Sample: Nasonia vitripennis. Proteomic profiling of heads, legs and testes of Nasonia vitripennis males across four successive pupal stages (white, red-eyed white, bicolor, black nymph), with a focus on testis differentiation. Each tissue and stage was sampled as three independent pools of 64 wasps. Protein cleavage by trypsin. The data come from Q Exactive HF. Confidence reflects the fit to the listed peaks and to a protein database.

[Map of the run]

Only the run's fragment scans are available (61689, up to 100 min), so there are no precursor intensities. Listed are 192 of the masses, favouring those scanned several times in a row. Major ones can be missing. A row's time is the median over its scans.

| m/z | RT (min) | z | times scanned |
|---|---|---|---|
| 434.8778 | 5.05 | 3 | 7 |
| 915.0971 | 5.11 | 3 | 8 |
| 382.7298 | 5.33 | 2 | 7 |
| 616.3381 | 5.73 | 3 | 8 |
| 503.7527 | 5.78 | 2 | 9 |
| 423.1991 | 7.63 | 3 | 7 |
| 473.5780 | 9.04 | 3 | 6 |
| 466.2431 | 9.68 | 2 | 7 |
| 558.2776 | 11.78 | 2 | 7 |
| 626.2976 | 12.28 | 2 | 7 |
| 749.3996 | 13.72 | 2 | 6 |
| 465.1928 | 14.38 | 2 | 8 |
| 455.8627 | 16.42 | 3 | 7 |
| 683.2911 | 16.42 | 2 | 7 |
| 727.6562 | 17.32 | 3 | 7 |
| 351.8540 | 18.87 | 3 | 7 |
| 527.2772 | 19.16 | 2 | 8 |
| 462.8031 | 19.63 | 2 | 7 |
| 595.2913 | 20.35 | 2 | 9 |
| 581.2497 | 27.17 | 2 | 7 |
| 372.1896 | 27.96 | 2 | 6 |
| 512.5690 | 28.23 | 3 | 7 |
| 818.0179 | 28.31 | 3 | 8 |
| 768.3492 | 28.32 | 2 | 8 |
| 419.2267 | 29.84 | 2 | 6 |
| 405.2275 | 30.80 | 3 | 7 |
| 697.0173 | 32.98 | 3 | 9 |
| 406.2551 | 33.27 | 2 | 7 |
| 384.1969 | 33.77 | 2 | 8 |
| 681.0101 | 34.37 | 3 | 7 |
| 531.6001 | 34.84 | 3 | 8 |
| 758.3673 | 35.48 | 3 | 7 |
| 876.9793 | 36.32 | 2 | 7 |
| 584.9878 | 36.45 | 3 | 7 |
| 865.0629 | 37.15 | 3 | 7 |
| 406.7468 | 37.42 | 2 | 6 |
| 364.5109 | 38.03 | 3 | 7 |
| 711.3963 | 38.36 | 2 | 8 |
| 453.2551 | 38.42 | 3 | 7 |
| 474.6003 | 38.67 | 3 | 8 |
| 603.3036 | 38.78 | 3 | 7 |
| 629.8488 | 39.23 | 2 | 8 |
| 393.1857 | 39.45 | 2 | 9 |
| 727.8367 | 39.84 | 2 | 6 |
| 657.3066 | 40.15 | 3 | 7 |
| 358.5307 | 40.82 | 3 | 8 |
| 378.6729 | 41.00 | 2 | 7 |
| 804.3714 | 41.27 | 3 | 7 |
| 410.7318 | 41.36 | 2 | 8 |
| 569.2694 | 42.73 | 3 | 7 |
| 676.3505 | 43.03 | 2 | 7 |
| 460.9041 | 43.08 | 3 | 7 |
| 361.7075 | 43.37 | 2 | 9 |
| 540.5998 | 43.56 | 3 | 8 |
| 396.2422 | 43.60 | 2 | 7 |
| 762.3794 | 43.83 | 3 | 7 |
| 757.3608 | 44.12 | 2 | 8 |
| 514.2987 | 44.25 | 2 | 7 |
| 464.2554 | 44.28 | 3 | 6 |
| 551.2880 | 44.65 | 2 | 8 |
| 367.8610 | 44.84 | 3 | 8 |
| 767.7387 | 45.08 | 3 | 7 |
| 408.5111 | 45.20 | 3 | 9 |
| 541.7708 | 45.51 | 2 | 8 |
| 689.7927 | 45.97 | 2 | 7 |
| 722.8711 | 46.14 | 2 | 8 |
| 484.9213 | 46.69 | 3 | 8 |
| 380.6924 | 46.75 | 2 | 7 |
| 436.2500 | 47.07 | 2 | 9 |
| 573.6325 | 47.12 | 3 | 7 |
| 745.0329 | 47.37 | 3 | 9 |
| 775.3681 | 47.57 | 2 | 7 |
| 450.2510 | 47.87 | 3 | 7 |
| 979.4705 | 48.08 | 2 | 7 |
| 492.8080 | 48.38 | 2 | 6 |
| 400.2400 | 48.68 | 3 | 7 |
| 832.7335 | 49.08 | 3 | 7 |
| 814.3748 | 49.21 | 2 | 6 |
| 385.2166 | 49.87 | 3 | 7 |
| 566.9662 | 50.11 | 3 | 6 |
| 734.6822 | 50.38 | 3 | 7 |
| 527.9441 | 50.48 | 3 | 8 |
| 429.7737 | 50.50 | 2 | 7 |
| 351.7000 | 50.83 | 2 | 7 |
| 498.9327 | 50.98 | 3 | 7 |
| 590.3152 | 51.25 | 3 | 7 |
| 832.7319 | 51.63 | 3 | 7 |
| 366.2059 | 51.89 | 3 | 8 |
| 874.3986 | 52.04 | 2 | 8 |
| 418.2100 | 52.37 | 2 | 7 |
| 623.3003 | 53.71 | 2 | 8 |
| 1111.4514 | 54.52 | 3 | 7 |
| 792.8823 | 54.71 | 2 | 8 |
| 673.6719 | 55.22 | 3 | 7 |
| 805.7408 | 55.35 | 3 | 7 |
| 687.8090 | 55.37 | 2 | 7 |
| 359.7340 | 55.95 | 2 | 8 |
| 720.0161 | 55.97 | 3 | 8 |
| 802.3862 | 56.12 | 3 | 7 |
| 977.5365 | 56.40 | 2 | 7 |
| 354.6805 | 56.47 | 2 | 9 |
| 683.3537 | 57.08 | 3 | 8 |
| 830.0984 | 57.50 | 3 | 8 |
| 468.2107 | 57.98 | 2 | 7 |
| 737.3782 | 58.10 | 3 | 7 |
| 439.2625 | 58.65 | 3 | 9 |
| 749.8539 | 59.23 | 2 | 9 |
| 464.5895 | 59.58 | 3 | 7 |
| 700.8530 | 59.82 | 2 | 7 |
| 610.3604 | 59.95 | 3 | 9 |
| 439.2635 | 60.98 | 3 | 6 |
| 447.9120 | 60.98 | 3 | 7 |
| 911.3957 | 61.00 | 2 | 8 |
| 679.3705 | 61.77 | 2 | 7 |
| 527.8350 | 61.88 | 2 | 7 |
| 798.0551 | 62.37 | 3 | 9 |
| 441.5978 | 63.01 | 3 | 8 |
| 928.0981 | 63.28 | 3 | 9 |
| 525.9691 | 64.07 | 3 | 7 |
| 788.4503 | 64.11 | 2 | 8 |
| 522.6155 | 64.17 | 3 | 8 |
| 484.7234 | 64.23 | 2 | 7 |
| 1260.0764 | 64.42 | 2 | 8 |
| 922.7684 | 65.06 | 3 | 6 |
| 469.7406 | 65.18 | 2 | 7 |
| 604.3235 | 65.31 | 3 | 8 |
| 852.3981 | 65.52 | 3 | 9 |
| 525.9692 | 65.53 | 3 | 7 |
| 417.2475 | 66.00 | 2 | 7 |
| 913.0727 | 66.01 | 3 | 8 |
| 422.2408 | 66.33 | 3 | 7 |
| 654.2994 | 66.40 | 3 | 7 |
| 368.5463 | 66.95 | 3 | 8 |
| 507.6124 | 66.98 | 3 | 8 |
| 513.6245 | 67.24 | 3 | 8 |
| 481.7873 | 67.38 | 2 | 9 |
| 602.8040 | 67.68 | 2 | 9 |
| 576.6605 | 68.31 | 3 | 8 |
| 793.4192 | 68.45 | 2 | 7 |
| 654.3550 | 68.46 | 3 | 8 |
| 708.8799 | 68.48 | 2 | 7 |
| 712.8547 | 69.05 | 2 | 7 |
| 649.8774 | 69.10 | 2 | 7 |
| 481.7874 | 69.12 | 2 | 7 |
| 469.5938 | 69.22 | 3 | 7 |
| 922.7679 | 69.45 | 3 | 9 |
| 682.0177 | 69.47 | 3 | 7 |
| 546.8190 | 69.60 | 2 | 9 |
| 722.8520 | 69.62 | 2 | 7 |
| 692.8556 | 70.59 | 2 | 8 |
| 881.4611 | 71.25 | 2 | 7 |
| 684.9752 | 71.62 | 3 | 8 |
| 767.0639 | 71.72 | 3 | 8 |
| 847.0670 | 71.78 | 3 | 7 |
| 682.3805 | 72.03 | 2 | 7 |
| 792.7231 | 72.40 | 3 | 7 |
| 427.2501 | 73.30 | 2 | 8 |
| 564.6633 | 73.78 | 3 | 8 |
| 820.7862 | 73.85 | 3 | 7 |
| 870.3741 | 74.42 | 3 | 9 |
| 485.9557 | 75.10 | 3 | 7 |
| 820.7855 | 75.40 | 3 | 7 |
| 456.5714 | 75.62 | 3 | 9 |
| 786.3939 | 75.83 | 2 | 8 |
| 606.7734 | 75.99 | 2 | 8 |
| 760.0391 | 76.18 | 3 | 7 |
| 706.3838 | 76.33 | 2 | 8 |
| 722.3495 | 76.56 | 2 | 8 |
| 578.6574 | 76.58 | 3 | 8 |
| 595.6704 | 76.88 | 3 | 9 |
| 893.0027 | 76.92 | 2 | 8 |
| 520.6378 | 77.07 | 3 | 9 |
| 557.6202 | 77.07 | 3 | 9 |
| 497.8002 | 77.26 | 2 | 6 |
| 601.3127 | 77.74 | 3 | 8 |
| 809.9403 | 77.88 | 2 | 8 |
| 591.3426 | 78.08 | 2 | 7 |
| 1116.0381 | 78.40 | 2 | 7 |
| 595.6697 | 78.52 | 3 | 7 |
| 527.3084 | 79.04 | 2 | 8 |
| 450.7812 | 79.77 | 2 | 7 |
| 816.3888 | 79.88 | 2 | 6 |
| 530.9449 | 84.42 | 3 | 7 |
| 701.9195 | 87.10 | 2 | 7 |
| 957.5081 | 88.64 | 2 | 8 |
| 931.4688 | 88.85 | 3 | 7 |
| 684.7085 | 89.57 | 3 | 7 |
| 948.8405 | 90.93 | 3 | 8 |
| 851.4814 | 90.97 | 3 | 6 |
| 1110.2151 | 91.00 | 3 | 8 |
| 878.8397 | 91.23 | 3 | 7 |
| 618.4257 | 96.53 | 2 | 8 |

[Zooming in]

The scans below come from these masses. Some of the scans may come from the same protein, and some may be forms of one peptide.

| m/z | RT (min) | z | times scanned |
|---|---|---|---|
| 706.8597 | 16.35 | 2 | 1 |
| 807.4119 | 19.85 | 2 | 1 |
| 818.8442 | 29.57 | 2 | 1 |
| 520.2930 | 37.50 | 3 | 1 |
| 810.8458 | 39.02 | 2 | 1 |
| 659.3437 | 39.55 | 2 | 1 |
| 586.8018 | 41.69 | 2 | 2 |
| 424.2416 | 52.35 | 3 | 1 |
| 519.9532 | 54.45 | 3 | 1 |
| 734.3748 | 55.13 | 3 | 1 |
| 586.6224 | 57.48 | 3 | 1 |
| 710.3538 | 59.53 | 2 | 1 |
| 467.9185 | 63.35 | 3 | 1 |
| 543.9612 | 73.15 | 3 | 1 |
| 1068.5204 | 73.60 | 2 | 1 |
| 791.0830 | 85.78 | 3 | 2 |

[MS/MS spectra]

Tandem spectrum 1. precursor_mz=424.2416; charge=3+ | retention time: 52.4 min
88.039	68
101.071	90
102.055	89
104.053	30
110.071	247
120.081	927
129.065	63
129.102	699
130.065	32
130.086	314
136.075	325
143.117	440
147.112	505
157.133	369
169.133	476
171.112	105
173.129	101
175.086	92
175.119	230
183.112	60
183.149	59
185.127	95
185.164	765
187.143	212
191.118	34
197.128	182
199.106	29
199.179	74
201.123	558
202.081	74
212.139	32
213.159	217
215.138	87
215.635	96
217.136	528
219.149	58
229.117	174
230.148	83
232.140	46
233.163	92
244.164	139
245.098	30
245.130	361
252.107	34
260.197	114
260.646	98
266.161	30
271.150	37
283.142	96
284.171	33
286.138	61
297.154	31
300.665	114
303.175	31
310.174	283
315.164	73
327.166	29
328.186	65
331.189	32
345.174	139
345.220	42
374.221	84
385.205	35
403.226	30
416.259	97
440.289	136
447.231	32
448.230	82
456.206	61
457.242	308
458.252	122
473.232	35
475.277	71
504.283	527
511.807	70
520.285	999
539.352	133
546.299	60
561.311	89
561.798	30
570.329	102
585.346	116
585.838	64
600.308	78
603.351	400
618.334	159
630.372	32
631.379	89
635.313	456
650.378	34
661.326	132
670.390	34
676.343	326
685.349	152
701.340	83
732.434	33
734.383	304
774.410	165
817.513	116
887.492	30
What each peak is: 110.071 [imm H]; 120.081 [imm F]; 129.102 [y(1)-H2O]; 130.086 [y(1)-NH3]; 147.112 [y(1)]; 260.197 [y(2)]; 585.346 [y(10)++]; 817.513 [y(7)]
Peptide call: TTNHPFLISLK - medium
From: non-specific serine/threonine protein kinase (100122383, A0A7M7GFK0), if the peptide is right
Further peaks fit a co-eluting peptide: IVDPFTR (2+, m/z 424.24): 175.119 [y(1)]; 213.159 [b(2)]; 328.186 [b(3)]; 520.285 [y(4)]; 635.313 [y(5)]; 734.383 [y(6)]

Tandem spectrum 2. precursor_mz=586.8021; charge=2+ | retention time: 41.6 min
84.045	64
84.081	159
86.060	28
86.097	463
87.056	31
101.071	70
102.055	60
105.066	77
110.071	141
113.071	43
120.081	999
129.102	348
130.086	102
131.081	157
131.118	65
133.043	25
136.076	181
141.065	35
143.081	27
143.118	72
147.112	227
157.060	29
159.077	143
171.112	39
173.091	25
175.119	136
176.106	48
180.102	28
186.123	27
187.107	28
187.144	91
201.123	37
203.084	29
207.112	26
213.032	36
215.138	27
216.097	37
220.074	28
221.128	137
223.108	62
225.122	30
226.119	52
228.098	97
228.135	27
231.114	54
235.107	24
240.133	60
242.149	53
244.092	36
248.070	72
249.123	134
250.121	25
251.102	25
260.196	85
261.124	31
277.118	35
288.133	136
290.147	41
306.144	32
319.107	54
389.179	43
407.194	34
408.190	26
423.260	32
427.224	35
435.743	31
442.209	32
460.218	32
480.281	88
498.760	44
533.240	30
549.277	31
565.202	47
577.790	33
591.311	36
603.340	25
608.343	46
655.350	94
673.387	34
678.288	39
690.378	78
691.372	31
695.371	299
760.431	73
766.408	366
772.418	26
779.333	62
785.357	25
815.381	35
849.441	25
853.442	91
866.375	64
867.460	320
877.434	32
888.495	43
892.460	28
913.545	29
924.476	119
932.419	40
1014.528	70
What each peak is: 84.045 [imm Q-NH3]; 84.081 [imm K-NH3]; 86.097 [imm L/I]; 101.071 [imm Q]; 120.081 [imm F]; 129.102 [y(1)-H2O]; 130.086 [y(1)-NH3]; 131.081 [a(2)]; 136.076 [imm Y]; 141.065 [b(2)-H2O]; 147.112 [y(1)]; 159.077 [b(2)]; 173.091 [int. TA]; 216.097 [int. SQ]; 221.128 [int. TF-CO]; 231.114 [int. TF-H2O]; 249.123 [int. TF]; 260.196 [y(2)]; 288.133 [b(3)-H2O]; 306.144 [b(3)]; 389.179 [b(4)-H2O]; 407.194 [b(4)]; 423.260 [y(3)]; 460.218 [b(5)-H2O]; 480.281 [y(4)]; 498.760 [y(9)-H2O++]; 549.277 [y(10)-H2O++]; 577.790 [precursor-H2O++]; 591.311 [y(5)-NH3]; 608.343 [y(5)]; 695.371 [y(6)]; 766.408 [y(7)]; 849.441 [y(8)-H2O]; 867.460 [y(8)]; 1014.528 [y(9)]
Peptide call: GTFTASQGYLK - high
From: Uncharacterized protein (100679446, A0A7M7H2G0)

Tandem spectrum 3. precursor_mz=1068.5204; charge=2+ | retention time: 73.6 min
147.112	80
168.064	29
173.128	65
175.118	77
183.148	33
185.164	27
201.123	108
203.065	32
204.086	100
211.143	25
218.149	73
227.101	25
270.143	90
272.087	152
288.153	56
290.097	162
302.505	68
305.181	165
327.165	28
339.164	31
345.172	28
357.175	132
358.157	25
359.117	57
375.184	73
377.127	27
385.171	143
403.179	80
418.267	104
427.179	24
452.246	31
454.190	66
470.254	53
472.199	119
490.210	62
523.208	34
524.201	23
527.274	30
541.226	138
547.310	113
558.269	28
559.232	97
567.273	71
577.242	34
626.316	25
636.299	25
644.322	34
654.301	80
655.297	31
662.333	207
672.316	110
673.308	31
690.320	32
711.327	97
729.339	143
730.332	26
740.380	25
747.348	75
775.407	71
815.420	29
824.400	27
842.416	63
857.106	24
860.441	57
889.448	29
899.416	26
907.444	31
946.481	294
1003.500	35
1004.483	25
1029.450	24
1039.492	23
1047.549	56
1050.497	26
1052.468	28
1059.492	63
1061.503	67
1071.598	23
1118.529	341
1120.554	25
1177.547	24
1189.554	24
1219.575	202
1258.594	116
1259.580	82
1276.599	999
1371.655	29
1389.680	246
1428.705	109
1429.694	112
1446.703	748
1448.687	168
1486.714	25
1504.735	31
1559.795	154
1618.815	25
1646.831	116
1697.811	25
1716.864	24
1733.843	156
What each peak is: 147.112 [y(1)]; 201.123 [y(2)-NH3]; 203.065 [b(2)]; 218.149 [y(2)]; 272.087 [b(3)-H2O]; 288.153 [y(3)-NH3]; 290.097 [b(3)]; 305.181 [y(3)]; 358.157 [int. IDE]; 375.184 [a(4)]; 385.171 [b(4)-H2O]; 403.179 [b(4)]; 418.267 [y(4)]; 472.199 [b(5)-H2O]; 490.210 [b(5)]; 547.310 [y(5)]; 559.232 [b(6)-H2O]; 577.242 [b(6)]; 644.322 [y(6)-H2O]; 662.333 [y(6)]; 672.316 [b(7)-H2O]; 690.320 [b(7)]; 729.339 [b(8)-H2O]; 747.348 [b(8)]; 775.407 [y(7)]; 842.416 [b(9)-H2O]; 860.441 [b(9)]; 889.448 [y(8)]; 946.481 [y(9)]; 1059.492 [precursor-H2O++]; 1061.503 [y(10)]; 1118.529 [y(11)]; 1219.575 [y(12)]; 1258.594 [y(13)-H2O]; 1259.580 [y(13)-NH3]; 1276.599 [y(13)]; 1371.655 [y(14)-H2O]; 1389.680 [y(14)]; 1428.705 [y(15)-H2O]; 1429.694 [y(15)-NH3]; 1446.703 [y(15)]; 1559.795 [y(16)]; 1646.831 [y(17)]; 1733.843 [y(18)]
Peptide call: SDSISSLGLGTGDGNIDELSAK - high
From: non-specific serine/threonine protein kinase (100122383, A0A7M7GFK0)

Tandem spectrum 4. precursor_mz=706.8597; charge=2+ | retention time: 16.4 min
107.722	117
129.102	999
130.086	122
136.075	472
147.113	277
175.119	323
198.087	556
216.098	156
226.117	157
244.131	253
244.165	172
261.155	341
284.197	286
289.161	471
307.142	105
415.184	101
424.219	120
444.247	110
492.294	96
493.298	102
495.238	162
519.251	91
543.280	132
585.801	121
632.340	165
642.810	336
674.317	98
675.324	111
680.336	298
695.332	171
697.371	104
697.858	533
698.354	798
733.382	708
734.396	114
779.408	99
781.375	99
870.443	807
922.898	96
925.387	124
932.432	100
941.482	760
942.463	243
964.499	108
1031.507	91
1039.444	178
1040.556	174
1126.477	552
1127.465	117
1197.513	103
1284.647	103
What each peak is: 175.119 [y(1)]; 226.117 [b(2)-H2O]; 244.131 [b(2)]; 289.161 [y(2)]; 415.184 [int. DEVA]; 519.251 [y(4)]; 543.280 [b(5)]; 632.340 [y(5)]; 642.810 [y(11)++]; 680.336 [b(6)]; 697.858 [precursor-H2O++]; 698.354 [precursor-NH3++]; 733.382 [y(6)]; 781.375 [b(7)]; 870.443 [y(7)]; 941.482 [y(8)]; 1040.556 [y(9)]
Peptide call: KDEVAHTLTENR - high
From: non-specific serine/threonine protein kinase (100122383, A0A7M7GFK0)

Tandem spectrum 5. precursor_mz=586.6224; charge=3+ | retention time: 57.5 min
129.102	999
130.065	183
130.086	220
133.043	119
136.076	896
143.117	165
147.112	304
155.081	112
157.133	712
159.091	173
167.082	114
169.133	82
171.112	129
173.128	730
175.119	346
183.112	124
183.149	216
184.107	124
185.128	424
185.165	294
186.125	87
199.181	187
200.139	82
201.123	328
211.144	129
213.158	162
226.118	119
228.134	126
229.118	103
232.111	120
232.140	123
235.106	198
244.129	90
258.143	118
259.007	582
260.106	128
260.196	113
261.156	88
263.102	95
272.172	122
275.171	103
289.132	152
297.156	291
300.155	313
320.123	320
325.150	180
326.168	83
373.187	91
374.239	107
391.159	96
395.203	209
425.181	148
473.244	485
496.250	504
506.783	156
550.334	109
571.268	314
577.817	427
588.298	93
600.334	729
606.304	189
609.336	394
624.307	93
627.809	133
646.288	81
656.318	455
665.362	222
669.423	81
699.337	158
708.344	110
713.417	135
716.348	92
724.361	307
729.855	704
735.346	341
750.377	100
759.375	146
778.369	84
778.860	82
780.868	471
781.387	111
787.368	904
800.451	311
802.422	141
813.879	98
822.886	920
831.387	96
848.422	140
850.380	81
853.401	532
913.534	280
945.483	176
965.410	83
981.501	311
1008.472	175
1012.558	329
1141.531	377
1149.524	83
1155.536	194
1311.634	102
What each peak is: 133.043 [imm C(cam)]; 136.076 [imm Y]; 157.133 [a(2)]; 175.119 [y(1)]; 185.128 [b(2)]; 232.140 [y(2)]; 300.155 [b(3)]; 320.123 [int. DFG]; 391.159 [int. ADFG]; 395.203 [y(3)]; 496.250 [y(4)]; 571.268 [y(9)++]; 609.336 [y(5)]; 627.809 [y(10)++]; 656.318 [y(11)++]; 724.361 [y(6)]; 729.855 [y(12)++]; 778.369 [y(13)-H2O++]; 778.860 [y(13)-NH3++]; 787.368 [y(13)++]; 813.879 [y(14)-H2O++]; 822.886 [y(14)++]; 853.401 [y(7)]; 981.501 [y(8)]; 1141.531 [y(9)]; 1149.524 [b(10)]; 1311.634 [y(11)]
Peptide call: IADFGLC(+57.02)KEDITYGR - high
From: non-specific serine/threonine protein kinase (100122383, A0A7M7GFK0)
Further peaks fit a co-eluting peptide: QMLSLPEVQK (2+, m/z 586.82): 147.112 [y(1)]; 260.106 [b(2)]; 275.171 [y(2)]; 373.187 [b(3)]; 374.239 [y(3)]; 600.334 [y(5)]; 713.417 [y(6)]; 800.451 [y(7)]; 913.534 [y(8)]

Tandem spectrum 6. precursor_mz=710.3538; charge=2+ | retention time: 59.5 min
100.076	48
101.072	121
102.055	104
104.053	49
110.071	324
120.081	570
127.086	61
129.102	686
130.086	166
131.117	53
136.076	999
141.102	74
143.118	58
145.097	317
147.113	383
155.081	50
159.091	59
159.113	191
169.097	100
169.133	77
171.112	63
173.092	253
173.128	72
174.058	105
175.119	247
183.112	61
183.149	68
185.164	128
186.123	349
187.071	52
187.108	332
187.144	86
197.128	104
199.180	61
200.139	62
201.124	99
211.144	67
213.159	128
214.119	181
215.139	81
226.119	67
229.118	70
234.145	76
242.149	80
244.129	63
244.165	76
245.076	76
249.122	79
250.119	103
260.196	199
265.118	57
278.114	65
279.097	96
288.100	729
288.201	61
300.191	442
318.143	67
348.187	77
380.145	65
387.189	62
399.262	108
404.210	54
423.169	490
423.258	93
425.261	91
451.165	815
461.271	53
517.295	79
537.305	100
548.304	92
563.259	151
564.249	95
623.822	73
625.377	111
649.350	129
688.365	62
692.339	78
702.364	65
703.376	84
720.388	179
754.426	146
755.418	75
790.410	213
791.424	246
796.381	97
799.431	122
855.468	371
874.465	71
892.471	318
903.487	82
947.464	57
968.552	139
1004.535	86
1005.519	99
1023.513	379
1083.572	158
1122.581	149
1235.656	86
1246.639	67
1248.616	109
What each peak is: 104.053 [imm M]; 110.071 [imm H]; 129.102 [y(1)-H2O]; 130.086 [y(1)-NH3]; 136.076 [imm Y]; 147.113 [y(1)]; 174.058 [b(1)]; 244.129 [y(2)-H2O]; 288.100 [b(2)]; 423.169 [a(3)]; 451.165 [b(3)]; 564.249 [b(4)]; 623.822 [y(10)++]; 692.339 [b(5)]; 1246.639 [y(10)]
Peptide call: (+42.01)-MNYIKITDHDK - fairly high
From: Uncharacterized protein (100679446, A0A7M7H2G0)

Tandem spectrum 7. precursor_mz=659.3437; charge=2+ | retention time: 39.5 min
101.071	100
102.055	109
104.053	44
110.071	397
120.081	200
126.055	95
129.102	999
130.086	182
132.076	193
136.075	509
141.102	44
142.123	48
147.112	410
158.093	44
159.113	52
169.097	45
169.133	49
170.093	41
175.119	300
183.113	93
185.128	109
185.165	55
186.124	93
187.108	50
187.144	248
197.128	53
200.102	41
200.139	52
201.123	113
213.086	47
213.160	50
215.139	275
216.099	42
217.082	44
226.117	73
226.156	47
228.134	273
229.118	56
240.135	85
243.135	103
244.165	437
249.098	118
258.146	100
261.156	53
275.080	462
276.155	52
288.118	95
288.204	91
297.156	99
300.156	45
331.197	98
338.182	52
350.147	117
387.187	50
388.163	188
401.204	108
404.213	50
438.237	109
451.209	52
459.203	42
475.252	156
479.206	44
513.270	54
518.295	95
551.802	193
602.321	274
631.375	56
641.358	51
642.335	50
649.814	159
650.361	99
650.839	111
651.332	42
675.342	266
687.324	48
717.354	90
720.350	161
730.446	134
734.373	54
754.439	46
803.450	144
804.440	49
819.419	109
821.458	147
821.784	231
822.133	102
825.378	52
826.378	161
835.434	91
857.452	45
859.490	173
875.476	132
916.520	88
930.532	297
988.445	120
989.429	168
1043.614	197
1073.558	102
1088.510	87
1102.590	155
What each peak is: 102.055 [imm E]; 129.102 [y(1)-H2O]; 130.086 [y(1)-NH3]; 147.112 [y(1)]; 258.146 [y(2)-H2O]; 275.080 [b(2)]; 276.155 [y(2)]; 300.156 [int. AEV]; 388.163 [b(3)]; 459.203 [b(4)]; 518.295 [y(4)]; 602.321 [y(10)++]; 631.375 [y(5)]; 650.839 [precursor-NH3++]; 687.324 [b(6)]; 730.446 [y(6)]; 859.490 [y(7)]; 930.532 [y(8)]; 1043.614 [y(9)]
Peptide call: NC(+57.02)LAEVLKNEK - high
From: Uncharacterized protein (100679446, A0A7M7H2G0)

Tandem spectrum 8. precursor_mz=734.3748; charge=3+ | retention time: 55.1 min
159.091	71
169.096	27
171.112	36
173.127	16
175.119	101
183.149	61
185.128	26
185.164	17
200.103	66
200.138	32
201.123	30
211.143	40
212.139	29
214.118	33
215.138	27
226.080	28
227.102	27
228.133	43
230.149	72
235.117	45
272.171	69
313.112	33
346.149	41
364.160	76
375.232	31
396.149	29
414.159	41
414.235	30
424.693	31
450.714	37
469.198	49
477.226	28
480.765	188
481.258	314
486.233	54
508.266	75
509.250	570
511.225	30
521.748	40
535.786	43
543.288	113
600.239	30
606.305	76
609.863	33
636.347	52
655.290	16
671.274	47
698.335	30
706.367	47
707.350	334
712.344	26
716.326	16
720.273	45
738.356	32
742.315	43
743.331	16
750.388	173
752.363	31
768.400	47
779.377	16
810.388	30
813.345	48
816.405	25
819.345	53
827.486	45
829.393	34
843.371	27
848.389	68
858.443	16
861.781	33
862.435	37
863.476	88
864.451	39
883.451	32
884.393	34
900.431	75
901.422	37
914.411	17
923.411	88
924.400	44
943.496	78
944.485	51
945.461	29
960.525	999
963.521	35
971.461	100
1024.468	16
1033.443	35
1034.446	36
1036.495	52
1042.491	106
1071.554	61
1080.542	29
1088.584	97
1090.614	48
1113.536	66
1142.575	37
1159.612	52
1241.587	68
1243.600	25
What each peak is: 173.127 [int. TV-CO]; 175.119 [y(1)]; 183.149 [int. PL-CO]; 200.103 [int. AQ]; 200.138 [int. LN-CO]; 201.123 [int. TV]; 211.143 [int. PL]; 212.139 [b(2)-H2O]; 214.118 [int. AAA]; 228.133 [int. LN]; 230.149 [b(2)]; 375.232 [y(3)]; 450.714 [b(8)++]; 477.226 [b(9)-H2O++]; 480.765 [y(8)++]; 486.233 [b(9)++]; 521.748 [b(10)++]; 535.786 [y(9)-H2O++]; 600.239 [int. PDQQM]; 636.347 [y(5)]; 698.335 [b(6)]; 750.388 [y(6)]; 816.405 [y(15)++]; 829.393 [b(7)]; 863.476 [y(7)]; 900.431 [b(8)]; 943.496 [y(8)-NH3]; 960.525 [y(8)]; 971.461 [b(9)]; 1024.468 [b(10)-H2O]; 1042.491 [b(10)]; 1071.554 [y(9)-NH3]; 1088.584 [y(9)]; 1113.536 [b(11)]; 1142.575 [y(10)-NH3]; 1159.612 [y(10)]; 1241.587 [b(12)]
Peptide call: TKPDQQMAAAAQPLNNFTVR - high
From: non-specific serine/threonine protein kinase (100122383, A0A7M7GFK0)

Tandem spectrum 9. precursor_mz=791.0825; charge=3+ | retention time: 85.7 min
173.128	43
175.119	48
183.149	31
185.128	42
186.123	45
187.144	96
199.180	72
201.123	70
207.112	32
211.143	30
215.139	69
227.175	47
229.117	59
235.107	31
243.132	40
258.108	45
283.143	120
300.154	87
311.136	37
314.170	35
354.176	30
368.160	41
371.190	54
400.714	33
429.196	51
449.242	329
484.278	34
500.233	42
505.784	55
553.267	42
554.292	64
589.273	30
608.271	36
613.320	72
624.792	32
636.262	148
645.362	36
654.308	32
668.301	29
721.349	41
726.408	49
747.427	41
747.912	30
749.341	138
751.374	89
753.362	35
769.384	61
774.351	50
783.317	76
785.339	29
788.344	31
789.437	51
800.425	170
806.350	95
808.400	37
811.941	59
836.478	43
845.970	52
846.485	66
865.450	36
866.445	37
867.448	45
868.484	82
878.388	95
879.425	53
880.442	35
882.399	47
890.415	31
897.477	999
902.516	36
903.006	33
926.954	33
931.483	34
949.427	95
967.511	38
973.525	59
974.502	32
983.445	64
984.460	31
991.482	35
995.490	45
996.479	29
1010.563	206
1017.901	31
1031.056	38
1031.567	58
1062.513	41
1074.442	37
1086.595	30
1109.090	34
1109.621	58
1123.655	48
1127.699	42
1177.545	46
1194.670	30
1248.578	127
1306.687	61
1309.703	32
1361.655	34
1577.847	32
What each peak is: 175.119 [y(1)]; 283.143 [a(2)]; 311.136 [b(2)]; 368.160 [b(3)]; 789.437 [y(14)++]; 836.478 [y(7)]; 845.970 [y(15)++]; 902.516 [y(16)++]; 973.525 [y(8)]; 1031.056 [y(19)++]; 1086.595 [y(9)]; 1306.687 [y(11)]; 1577.847 [y(14)]
Peptide call: FYGAEIISALGYLHSQGIIYR - fairly high
From: non-specific serine/threonine protein kinase (100122383, A0A7M7GFK0)

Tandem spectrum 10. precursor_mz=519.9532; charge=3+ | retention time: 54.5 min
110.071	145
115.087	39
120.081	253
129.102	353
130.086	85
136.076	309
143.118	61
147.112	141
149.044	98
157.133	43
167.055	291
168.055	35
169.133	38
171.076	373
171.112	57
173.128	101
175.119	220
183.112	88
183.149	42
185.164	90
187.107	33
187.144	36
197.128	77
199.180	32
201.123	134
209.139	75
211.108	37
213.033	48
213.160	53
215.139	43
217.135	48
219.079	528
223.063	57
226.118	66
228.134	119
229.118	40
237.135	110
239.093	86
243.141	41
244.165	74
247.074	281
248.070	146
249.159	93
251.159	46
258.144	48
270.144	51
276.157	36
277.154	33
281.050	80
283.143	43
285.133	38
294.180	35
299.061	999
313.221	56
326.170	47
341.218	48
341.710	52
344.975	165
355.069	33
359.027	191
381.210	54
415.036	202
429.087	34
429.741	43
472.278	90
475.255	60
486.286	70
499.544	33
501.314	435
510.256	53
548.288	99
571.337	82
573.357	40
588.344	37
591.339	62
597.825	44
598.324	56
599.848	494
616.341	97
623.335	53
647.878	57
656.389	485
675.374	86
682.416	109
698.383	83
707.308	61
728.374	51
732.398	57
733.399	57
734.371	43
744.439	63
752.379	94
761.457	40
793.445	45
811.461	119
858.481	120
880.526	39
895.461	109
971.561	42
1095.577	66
What each peak is: 175.119 [y(1)]; 219.079 [a(2)]; 228.134 [int. LGG]; 247.074 [b(2)]; 251.159 [y(4)++]; 341.218 [int. LLN]; 429.741 [y(7)++]; 486.286 [y(8)++]; 501.314 [y(4)]; 571.337 [y(10)++]; 591.339 [y(11)-NH3++]; 598.324 [y(5)-H2O]; 599.848 [y(11)++]; 616.341 [y(5)]; 647.878 [y(12)-NH3++]; 656.389 [y(12)++]; 744.439 [y(6)]; 858.481 [y(7)]; 971.561 [y(8)]
Peptide call: DMLGGLLNKDPTKR - high
From: non-specific serine/threonine protein kinase (100122383, A0A7M7GFK0)
Further peaks fit a co-eluting peptide: SC(+57.02)LVSLGYSIGKDR (3+, m/z 518.94): 248.070 [b(2)]; 588.344 [y(5)]; 675.374 [y(6)]; 895.461 [y(8)]; 1095.577 [y(10)]

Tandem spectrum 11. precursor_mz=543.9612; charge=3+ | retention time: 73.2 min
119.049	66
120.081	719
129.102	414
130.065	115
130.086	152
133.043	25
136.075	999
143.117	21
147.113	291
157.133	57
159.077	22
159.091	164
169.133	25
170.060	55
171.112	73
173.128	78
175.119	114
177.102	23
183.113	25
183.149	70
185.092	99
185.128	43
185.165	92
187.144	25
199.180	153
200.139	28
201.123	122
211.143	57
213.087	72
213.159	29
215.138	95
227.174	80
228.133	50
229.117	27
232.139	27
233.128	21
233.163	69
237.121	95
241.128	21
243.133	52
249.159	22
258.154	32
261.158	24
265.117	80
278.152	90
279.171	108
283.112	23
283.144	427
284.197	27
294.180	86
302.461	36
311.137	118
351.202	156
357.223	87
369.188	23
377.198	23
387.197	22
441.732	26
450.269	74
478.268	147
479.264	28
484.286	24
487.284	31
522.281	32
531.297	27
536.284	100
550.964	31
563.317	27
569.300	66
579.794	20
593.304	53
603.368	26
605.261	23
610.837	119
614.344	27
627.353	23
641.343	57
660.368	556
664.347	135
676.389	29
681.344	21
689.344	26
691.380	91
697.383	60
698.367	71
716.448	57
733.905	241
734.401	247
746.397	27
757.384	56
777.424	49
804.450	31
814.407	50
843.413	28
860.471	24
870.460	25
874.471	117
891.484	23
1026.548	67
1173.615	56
What each peak is: 120.081 [imm F]; 129.102 [y(1)-H2O]; 130.086 [y(1)-NH3]; 136.075 [imm Y]; 147.113 [y(1)]; 159.077 [int. GT]; 185.165 [int. VL-CO]; 187.144 [int. TL-CO]; 213.159 [int. VL]; 215.138 [int. TL]; 283.144 [a(2)]; 294.180 [y(2)]; 311.137 [b(2)]; 351.202 [y(3)]; 450.269 [y(4)]; 484.286 [int. VLRD]; 610.837 [y(11)++]; 660.368 [y(12)++]; 733.905 [y(13)++]; 734.401 [y(13)++ iso1]
Peptide call: YFVLRDDGTLVGFK - high
From: non-specific serine/threonine protein kinase (100122383, A0A7M7GFK0)

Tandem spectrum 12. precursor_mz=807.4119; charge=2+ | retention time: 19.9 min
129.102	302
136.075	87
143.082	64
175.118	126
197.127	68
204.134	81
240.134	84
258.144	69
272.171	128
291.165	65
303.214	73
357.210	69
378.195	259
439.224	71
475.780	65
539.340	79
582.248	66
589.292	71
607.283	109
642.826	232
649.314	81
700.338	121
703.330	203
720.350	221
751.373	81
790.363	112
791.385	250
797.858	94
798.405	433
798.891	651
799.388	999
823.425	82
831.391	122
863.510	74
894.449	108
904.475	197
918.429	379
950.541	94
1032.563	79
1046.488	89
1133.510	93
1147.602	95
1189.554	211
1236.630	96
What each peak is: 129.102 [y(1)-H2O]; 143.082 [int. AA]; 197.127 [b(2)-H2O]; 204.134 [y(2)]; 291.165 [y(3)]; 357.210 [int. DKL]; 378.195 [y(4)]; 439.224 [b(8)-NH3++]; 582.248 [b(5)]; 642.826 [y(13)++]; 649.314 [y(7)]; 700.338 [y(14)++]; 703.330 [y(8)-NH3]; 720.350 [y(8)]; 791.385 [y(9)]; 798.405 [precursor-H2O++]; 798.891 [precursor-NH3++]; 799.388 [precursor-NH3++ iso1]; 823.425 [b(7)]; 904.475 [y(10)]; 1032.563 [y(11)]; 1147.602 [y(12)]; 1236.630 [b(12)]
Peptide call: ITDHDKLAAAAESSGK - high
From: Uncharacterized protein (100679446, A0A7M7H2G0)

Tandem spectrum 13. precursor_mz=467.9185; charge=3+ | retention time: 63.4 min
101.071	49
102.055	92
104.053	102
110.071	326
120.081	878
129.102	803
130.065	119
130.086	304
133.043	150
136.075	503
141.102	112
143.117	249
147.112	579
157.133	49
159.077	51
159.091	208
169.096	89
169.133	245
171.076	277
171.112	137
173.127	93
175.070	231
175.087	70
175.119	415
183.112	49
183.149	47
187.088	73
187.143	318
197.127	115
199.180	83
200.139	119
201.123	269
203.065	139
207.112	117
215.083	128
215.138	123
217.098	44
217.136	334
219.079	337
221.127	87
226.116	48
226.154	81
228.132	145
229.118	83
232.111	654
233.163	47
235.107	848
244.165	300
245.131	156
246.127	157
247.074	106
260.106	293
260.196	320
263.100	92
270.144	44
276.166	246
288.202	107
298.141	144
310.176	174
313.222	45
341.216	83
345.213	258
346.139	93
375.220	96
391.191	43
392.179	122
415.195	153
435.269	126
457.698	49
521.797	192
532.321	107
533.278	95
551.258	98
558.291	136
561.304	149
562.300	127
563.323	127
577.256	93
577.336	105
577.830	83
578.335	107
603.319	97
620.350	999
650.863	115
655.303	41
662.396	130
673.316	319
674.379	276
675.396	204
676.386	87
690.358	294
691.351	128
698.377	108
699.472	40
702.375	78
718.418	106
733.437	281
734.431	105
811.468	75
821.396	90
Relative to scan 10, the neutral mass is about 156.10 Da lighter. Recurring here: scan 10's b(2). Shifted by that mass, divided by the ion's charge: that scan's y(4) to 345.213 (y(3) here), y(7) to 702.375 (y(6) here), y(11)++ to 521.797 (y(10)++ here), y(12)++ to 578.335 (y(11)++ here).
What each peak is: 104.053 [imm M]; 129.102 [y(1)-H2O]; 130.086 [y(1)-NH3]; 147.112 [y(1)]; 219.079 [a(2)]; 247.074 [b(2)]; 345.213 [y(3)]; 521.797 [y(10)++]; 578.335 [y(11)++]; 702.375 [y(6)]
Peptide call: DMLGGLLNKDPTK - fairly high
From: non-specific serine/threonine protein kinase (100122383, A0A7M7GFK0)

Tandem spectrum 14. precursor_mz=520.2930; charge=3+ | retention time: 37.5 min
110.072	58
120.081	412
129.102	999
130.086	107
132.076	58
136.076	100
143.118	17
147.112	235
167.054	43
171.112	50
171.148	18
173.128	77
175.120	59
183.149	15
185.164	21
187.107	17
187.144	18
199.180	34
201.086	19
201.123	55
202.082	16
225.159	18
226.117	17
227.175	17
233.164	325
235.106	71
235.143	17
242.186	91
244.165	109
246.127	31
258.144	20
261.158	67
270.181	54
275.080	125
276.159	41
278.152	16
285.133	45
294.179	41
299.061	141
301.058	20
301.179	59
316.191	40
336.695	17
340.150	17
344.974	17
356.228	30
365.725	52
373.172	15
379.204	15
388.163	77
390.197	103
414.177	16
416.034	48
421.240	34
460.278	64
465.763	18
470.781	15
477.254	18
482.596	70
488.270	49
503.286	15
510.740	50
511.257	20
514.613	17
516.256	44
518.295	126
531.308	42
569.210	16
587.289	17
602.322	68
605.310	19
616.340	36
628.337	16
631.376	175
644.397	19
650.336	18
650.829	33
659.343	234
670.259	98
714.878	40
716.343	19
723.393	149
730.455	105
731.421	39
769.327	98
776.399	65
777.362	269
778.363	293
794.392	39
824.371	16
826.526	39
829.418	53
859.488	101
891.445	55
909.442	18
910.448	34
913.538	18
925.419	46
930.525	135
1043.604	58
Relative to scan 7, the neutral mass is about 241.18 Da heavier. Recurring here: that scan's y(2), y(4), y(5), y(6), y(7), y(8), y(9) and y(10)++. Moved by the same mass: that scan's b(2) to 516.256 (b(4) here).
What each peak is: 129.102 [y(1)-H2O]; 130.086 [y(1)-NH3]; 147.112 [y(1)]; 225.159 [b(2)-NH3]; 242.186 [b(2)]; 258.144 [y(2)-H2O]; 276.159 [y(2)]; 316.191 [y(5)++]; 356.228 [b(3)]; 365.725 [y(6)++]; 373.172 [y(3)-NH3]; 388.163 [int. NC(+57.02)L]; 390.197 [y(3)]; 421.240 [y(7)-H2O++]; 465.763 [y(8)++]; 482.596 [y(12)+++]; 514.613 [precursor-NH3+++]; 516.256 [b(4)]; 518.295 [y(4)]; 602.322 [y(10)++]; 631.376 [y(5)]; 650.336 [y(11)-H2O++]; 650.829 [y(11)-NH3++]; 659.343 [y(11)++]; 714.878 [y(12)-NH3++]; 723.393 [y(12)++]; 730.455 [y(6)]; 829.418 [b(7)]; 859.488 [y(7)]; 930.525 [y(8)]; 1043.604 [y(9)]
Peptide call: IKNC(+57.02)LAEVLKNEK - high
From: Uncharacterized protein (100679446, A0A7M7H2G0)

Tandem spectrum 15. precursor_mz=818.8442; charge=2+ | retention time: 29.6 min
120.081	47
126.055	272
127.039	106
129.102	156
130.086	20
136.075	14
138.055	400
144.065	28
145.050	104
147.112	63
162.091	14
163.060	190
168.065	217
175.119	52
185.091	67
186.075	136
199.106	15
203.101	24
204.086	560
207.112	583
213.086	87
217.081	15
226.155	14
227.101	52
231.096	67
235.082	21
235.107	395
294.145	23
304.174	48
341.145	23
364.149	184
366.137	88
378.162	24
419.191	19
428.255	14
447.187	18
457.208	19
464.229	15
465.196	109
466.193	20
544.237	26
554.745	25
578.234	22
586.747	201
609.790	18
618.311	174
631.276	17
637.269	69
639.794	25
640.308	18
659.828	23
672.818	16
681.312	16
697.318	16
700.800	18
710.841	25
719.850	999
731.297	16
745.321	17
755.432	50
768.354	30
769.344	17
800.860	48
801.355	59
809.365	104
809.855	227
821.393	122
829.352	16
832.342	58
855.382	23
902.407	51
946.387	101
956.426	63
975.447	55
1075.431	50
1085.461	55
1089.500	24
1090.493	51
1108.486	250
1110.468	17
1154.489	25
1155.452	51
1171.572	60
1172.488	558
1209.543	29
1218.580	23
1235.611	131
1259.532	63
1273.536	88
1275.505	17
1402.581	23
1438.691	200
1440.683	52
What each peak is: 120.081 [imm F]; 129.102 [y(1)-H2O]; 130.086 [y(1)-NH3]; 136.075 [imm Y]; 147.112 [y(1)]; 207.112 [a(2)]; 235.107 [b(2)]; 294.145 [y(2)]; 341.145 [int. PEN]; 364.149 [b(3)]; 378.162 [int. FET]; 447.187 [b(4)-H2O]; 457.208 [y(3)]; 465.196 [b(4)]; 544.237 [y(4)]; 554.745 [y(10)-CH4SO++]; 578.234 [y(10)-NH3++]; 586.747 [y(10)++]; 631.276 [y(5)]; 637.269 [y(11)++]; 745.321 [y(6)]; 768.354 [y(7)-CH4SO]; 832.342 [y(7)]; 946.387 [y(8)]; 1075.431 [y(9)]; 1108.486 [y(10)-CH4SO]; 1154.489 [y(10)-H2O]; 1155.452 [y(10)-NH3]; 1172.488 [y(10)]; 1273.536 [y(11)]; 1402.581 [y(12)]
Peptide call: SFETPENSNSSYM(+15.99)K - high
From: Uncharacterized protein (100679446, A0A7M7H2G0)

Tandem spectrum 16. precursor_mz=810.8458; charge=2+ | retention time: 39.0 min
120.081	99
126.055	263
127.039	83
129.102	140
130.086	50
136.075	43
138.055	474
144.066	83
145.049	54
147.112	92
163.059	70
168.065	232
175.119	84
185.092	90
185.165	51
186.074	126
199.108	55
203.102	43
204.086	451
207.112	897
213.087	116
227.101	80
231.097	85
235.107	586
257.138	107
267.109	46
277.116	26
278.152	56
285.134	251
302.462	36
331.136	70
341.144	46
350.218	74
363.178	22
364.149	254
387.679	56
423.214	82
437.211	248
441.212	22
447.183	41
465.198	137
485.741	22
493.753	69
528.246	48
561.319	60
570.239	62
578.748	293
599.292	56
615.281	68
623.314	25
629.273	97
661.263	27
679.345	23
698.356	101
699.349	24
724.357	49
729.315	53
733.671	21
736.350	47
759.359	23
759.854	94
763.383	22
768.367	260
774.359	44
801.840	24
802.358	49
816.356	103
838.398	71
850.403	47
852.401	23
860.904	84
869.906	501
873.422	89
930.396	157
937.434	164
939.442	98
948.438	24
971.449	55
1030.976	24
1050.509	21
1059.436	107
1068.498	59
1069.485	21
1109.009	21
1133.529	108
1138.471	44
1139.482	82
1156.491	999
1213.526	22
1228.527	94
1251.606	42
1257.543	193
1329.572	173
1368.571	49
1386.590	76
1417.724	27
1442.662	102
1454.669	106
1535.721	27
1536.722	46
Compared with scan 15, this peptide measures about 16.00 Da lighter. The peaks in common include that scan's b(2), b(3), b(4) and y(1). Moved by the same mass: scan 15's y(2) to 278.152, y(3) to 441.212, y(4) to 528.246, y(5) to 615.281, y(6) to 729.315.
What each peak is: 120.081 [imm F]; 129.102 [y(1)-H2O]; 130.086 [y(1)-NH3]; 136.075 [imm Y]; 147.112 [y(1)]; 199.108 [int. TP]; 203.102 [int. ET-CO]; 207.112 [a(2)]; 213.087 [int. ET-H2O]; 227.101 [int. PE]; 231.097 [int. ET]; 235.107 [b(2)]; 277.116 [int. FE]; 278.152 [y(2)]; 341.144 [int. PEN]; 364.149 [b(3)]; 441.212 [y(3)]; 447.183 [b(4)-H2O]; 465.198 [b(4)]; 528.246 [y(4)]; 570.239 [y(10)-NH3++]; 578.748 [y(10)++]; 615.281 [y(5)]; 629.273 [y(11)++]; 729.315 [y(6)]; 801.840 [precursor-H2O++]; 816.356 [y(7)]; 930.396 [y(8)]; 1059.436 [y(9)]; 1138.471 [y(10)-H2O]; 1156.491 [y(10)]; 1257.543 [y(11)]; 1368.571 [y(12)-H2O]; 1386.590 [y(12)]
Peptide call: SFETPENSNSSYMK - high
From: Uncharacterized protein (100679446, A0A7M7H2G0)
Further peaks fit a co-eluting peptide: VLHEAEGHIITC(+57.02)ETNTGEVYR (3+, m/z 810.06): 175.119 [y(1)]; 350.218 [b(3)]; 623.314 [y(5)]; 724.357 [y(6)]; 838.398 [y(7)]; 873.422 [b(8)]; 1068.498 [y(9)]; 1228.527 [y(10)]; 1329.572 [y(11)]; 1442.662 [y(12)]

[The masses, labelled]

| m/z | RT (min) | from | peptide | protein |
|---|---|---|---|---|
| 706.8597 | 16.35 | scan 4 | KDEVAHTLTENR | non-specific serine/threonine protein kinase (A0A7M7GFK0) |
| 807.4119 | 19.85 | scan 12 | ITDHDKLAAAAESSGK | Uncharacterized protein (A0A7M7H2G0) |
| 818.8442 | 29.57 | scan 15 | SFETPENSNSSYM(+15.99)K | Uncharacterized protein (A0A7M7H2G0) |
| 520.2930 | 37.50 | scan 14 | IKNC(+57.02)LAEVLKNEK | Uncharacterized protein (A0A7M7H2G0) |
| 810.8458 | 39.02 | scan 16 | SFETPENSNSSYMK | Uncharacterized protein (A0A7M7H2G0) |
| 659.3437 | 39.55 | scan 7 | NC(+57.02)LAEVLKNEK | Uncharacterized protein (A0A7M7H2G0) |
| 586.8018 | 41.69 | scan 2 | GTFTASQGYLK | Uncharacterized protein (A0A7M7H2G0) |
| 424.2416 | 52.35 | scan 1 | TTNHPFLISLK (uncertain) | non-specific serine/threonine protein kinase (A0A7M7GFK0), if the peptide is right |
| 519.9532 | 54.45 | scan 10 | DMLGGLLNKDPTKR | non-specific serine/threonine protein kinase (A0A7M7GFK0) |
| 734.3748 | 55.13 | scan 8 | TKPDQQMAAAAQPLNNFTVR | non-specific serine/threonine protein kinase (A0A7M7GFK0) |
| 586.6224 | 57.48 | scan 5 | IADFGLC(+57.02)KEDITYGR | non-specific serine/threonine protein kinase (A0A7M7GFK0) |
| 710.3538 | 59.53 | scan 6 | (+42.01)-MNYIKITDHDK | Uncharacterized protein (A0A7M7H2G0) |
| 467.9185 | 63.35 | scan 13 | DMLGGLLNKDPTK | non-specific serine/threonine protein kinase (A0A7M7GFK0) |
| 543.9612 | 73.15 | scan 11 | YFVLRDDGTLVGFK | non-specific serine/threonine protein kinase (A0A7M7GFK0) |
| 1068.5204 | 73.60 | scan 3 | SDSISSLGLGTGDGNIDELSAK | non-specific serine/threonine protein kinase (A0A7M7GFK0) |
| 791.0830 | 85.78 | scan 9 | FYGAEIISALGYLHSQGIIYR | non-specific serine/threonine protein kinase (A0A7M7GFK0) |

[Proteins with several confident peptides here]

- Scans 2, 6, 7, 12, 14, 15 and 16: 6 peptides of Uncharacterized protein (100679446, A0A7M7H2G0). These scans cover residues 1-21, 278-288, 338-351 and 417-429 of its 477 residues.
- Scans 3, 4, 5, 8, 9, 10, 11 and 13: 8 peptides of non-specific serine/threonine protein kinase (100122383, A0A7M7GFK0). These scans cover residues 37-70, 155-176, 237-248, 300-320, 337-351 and 425-438 of its 540 residues. Scan 1 may belong here too.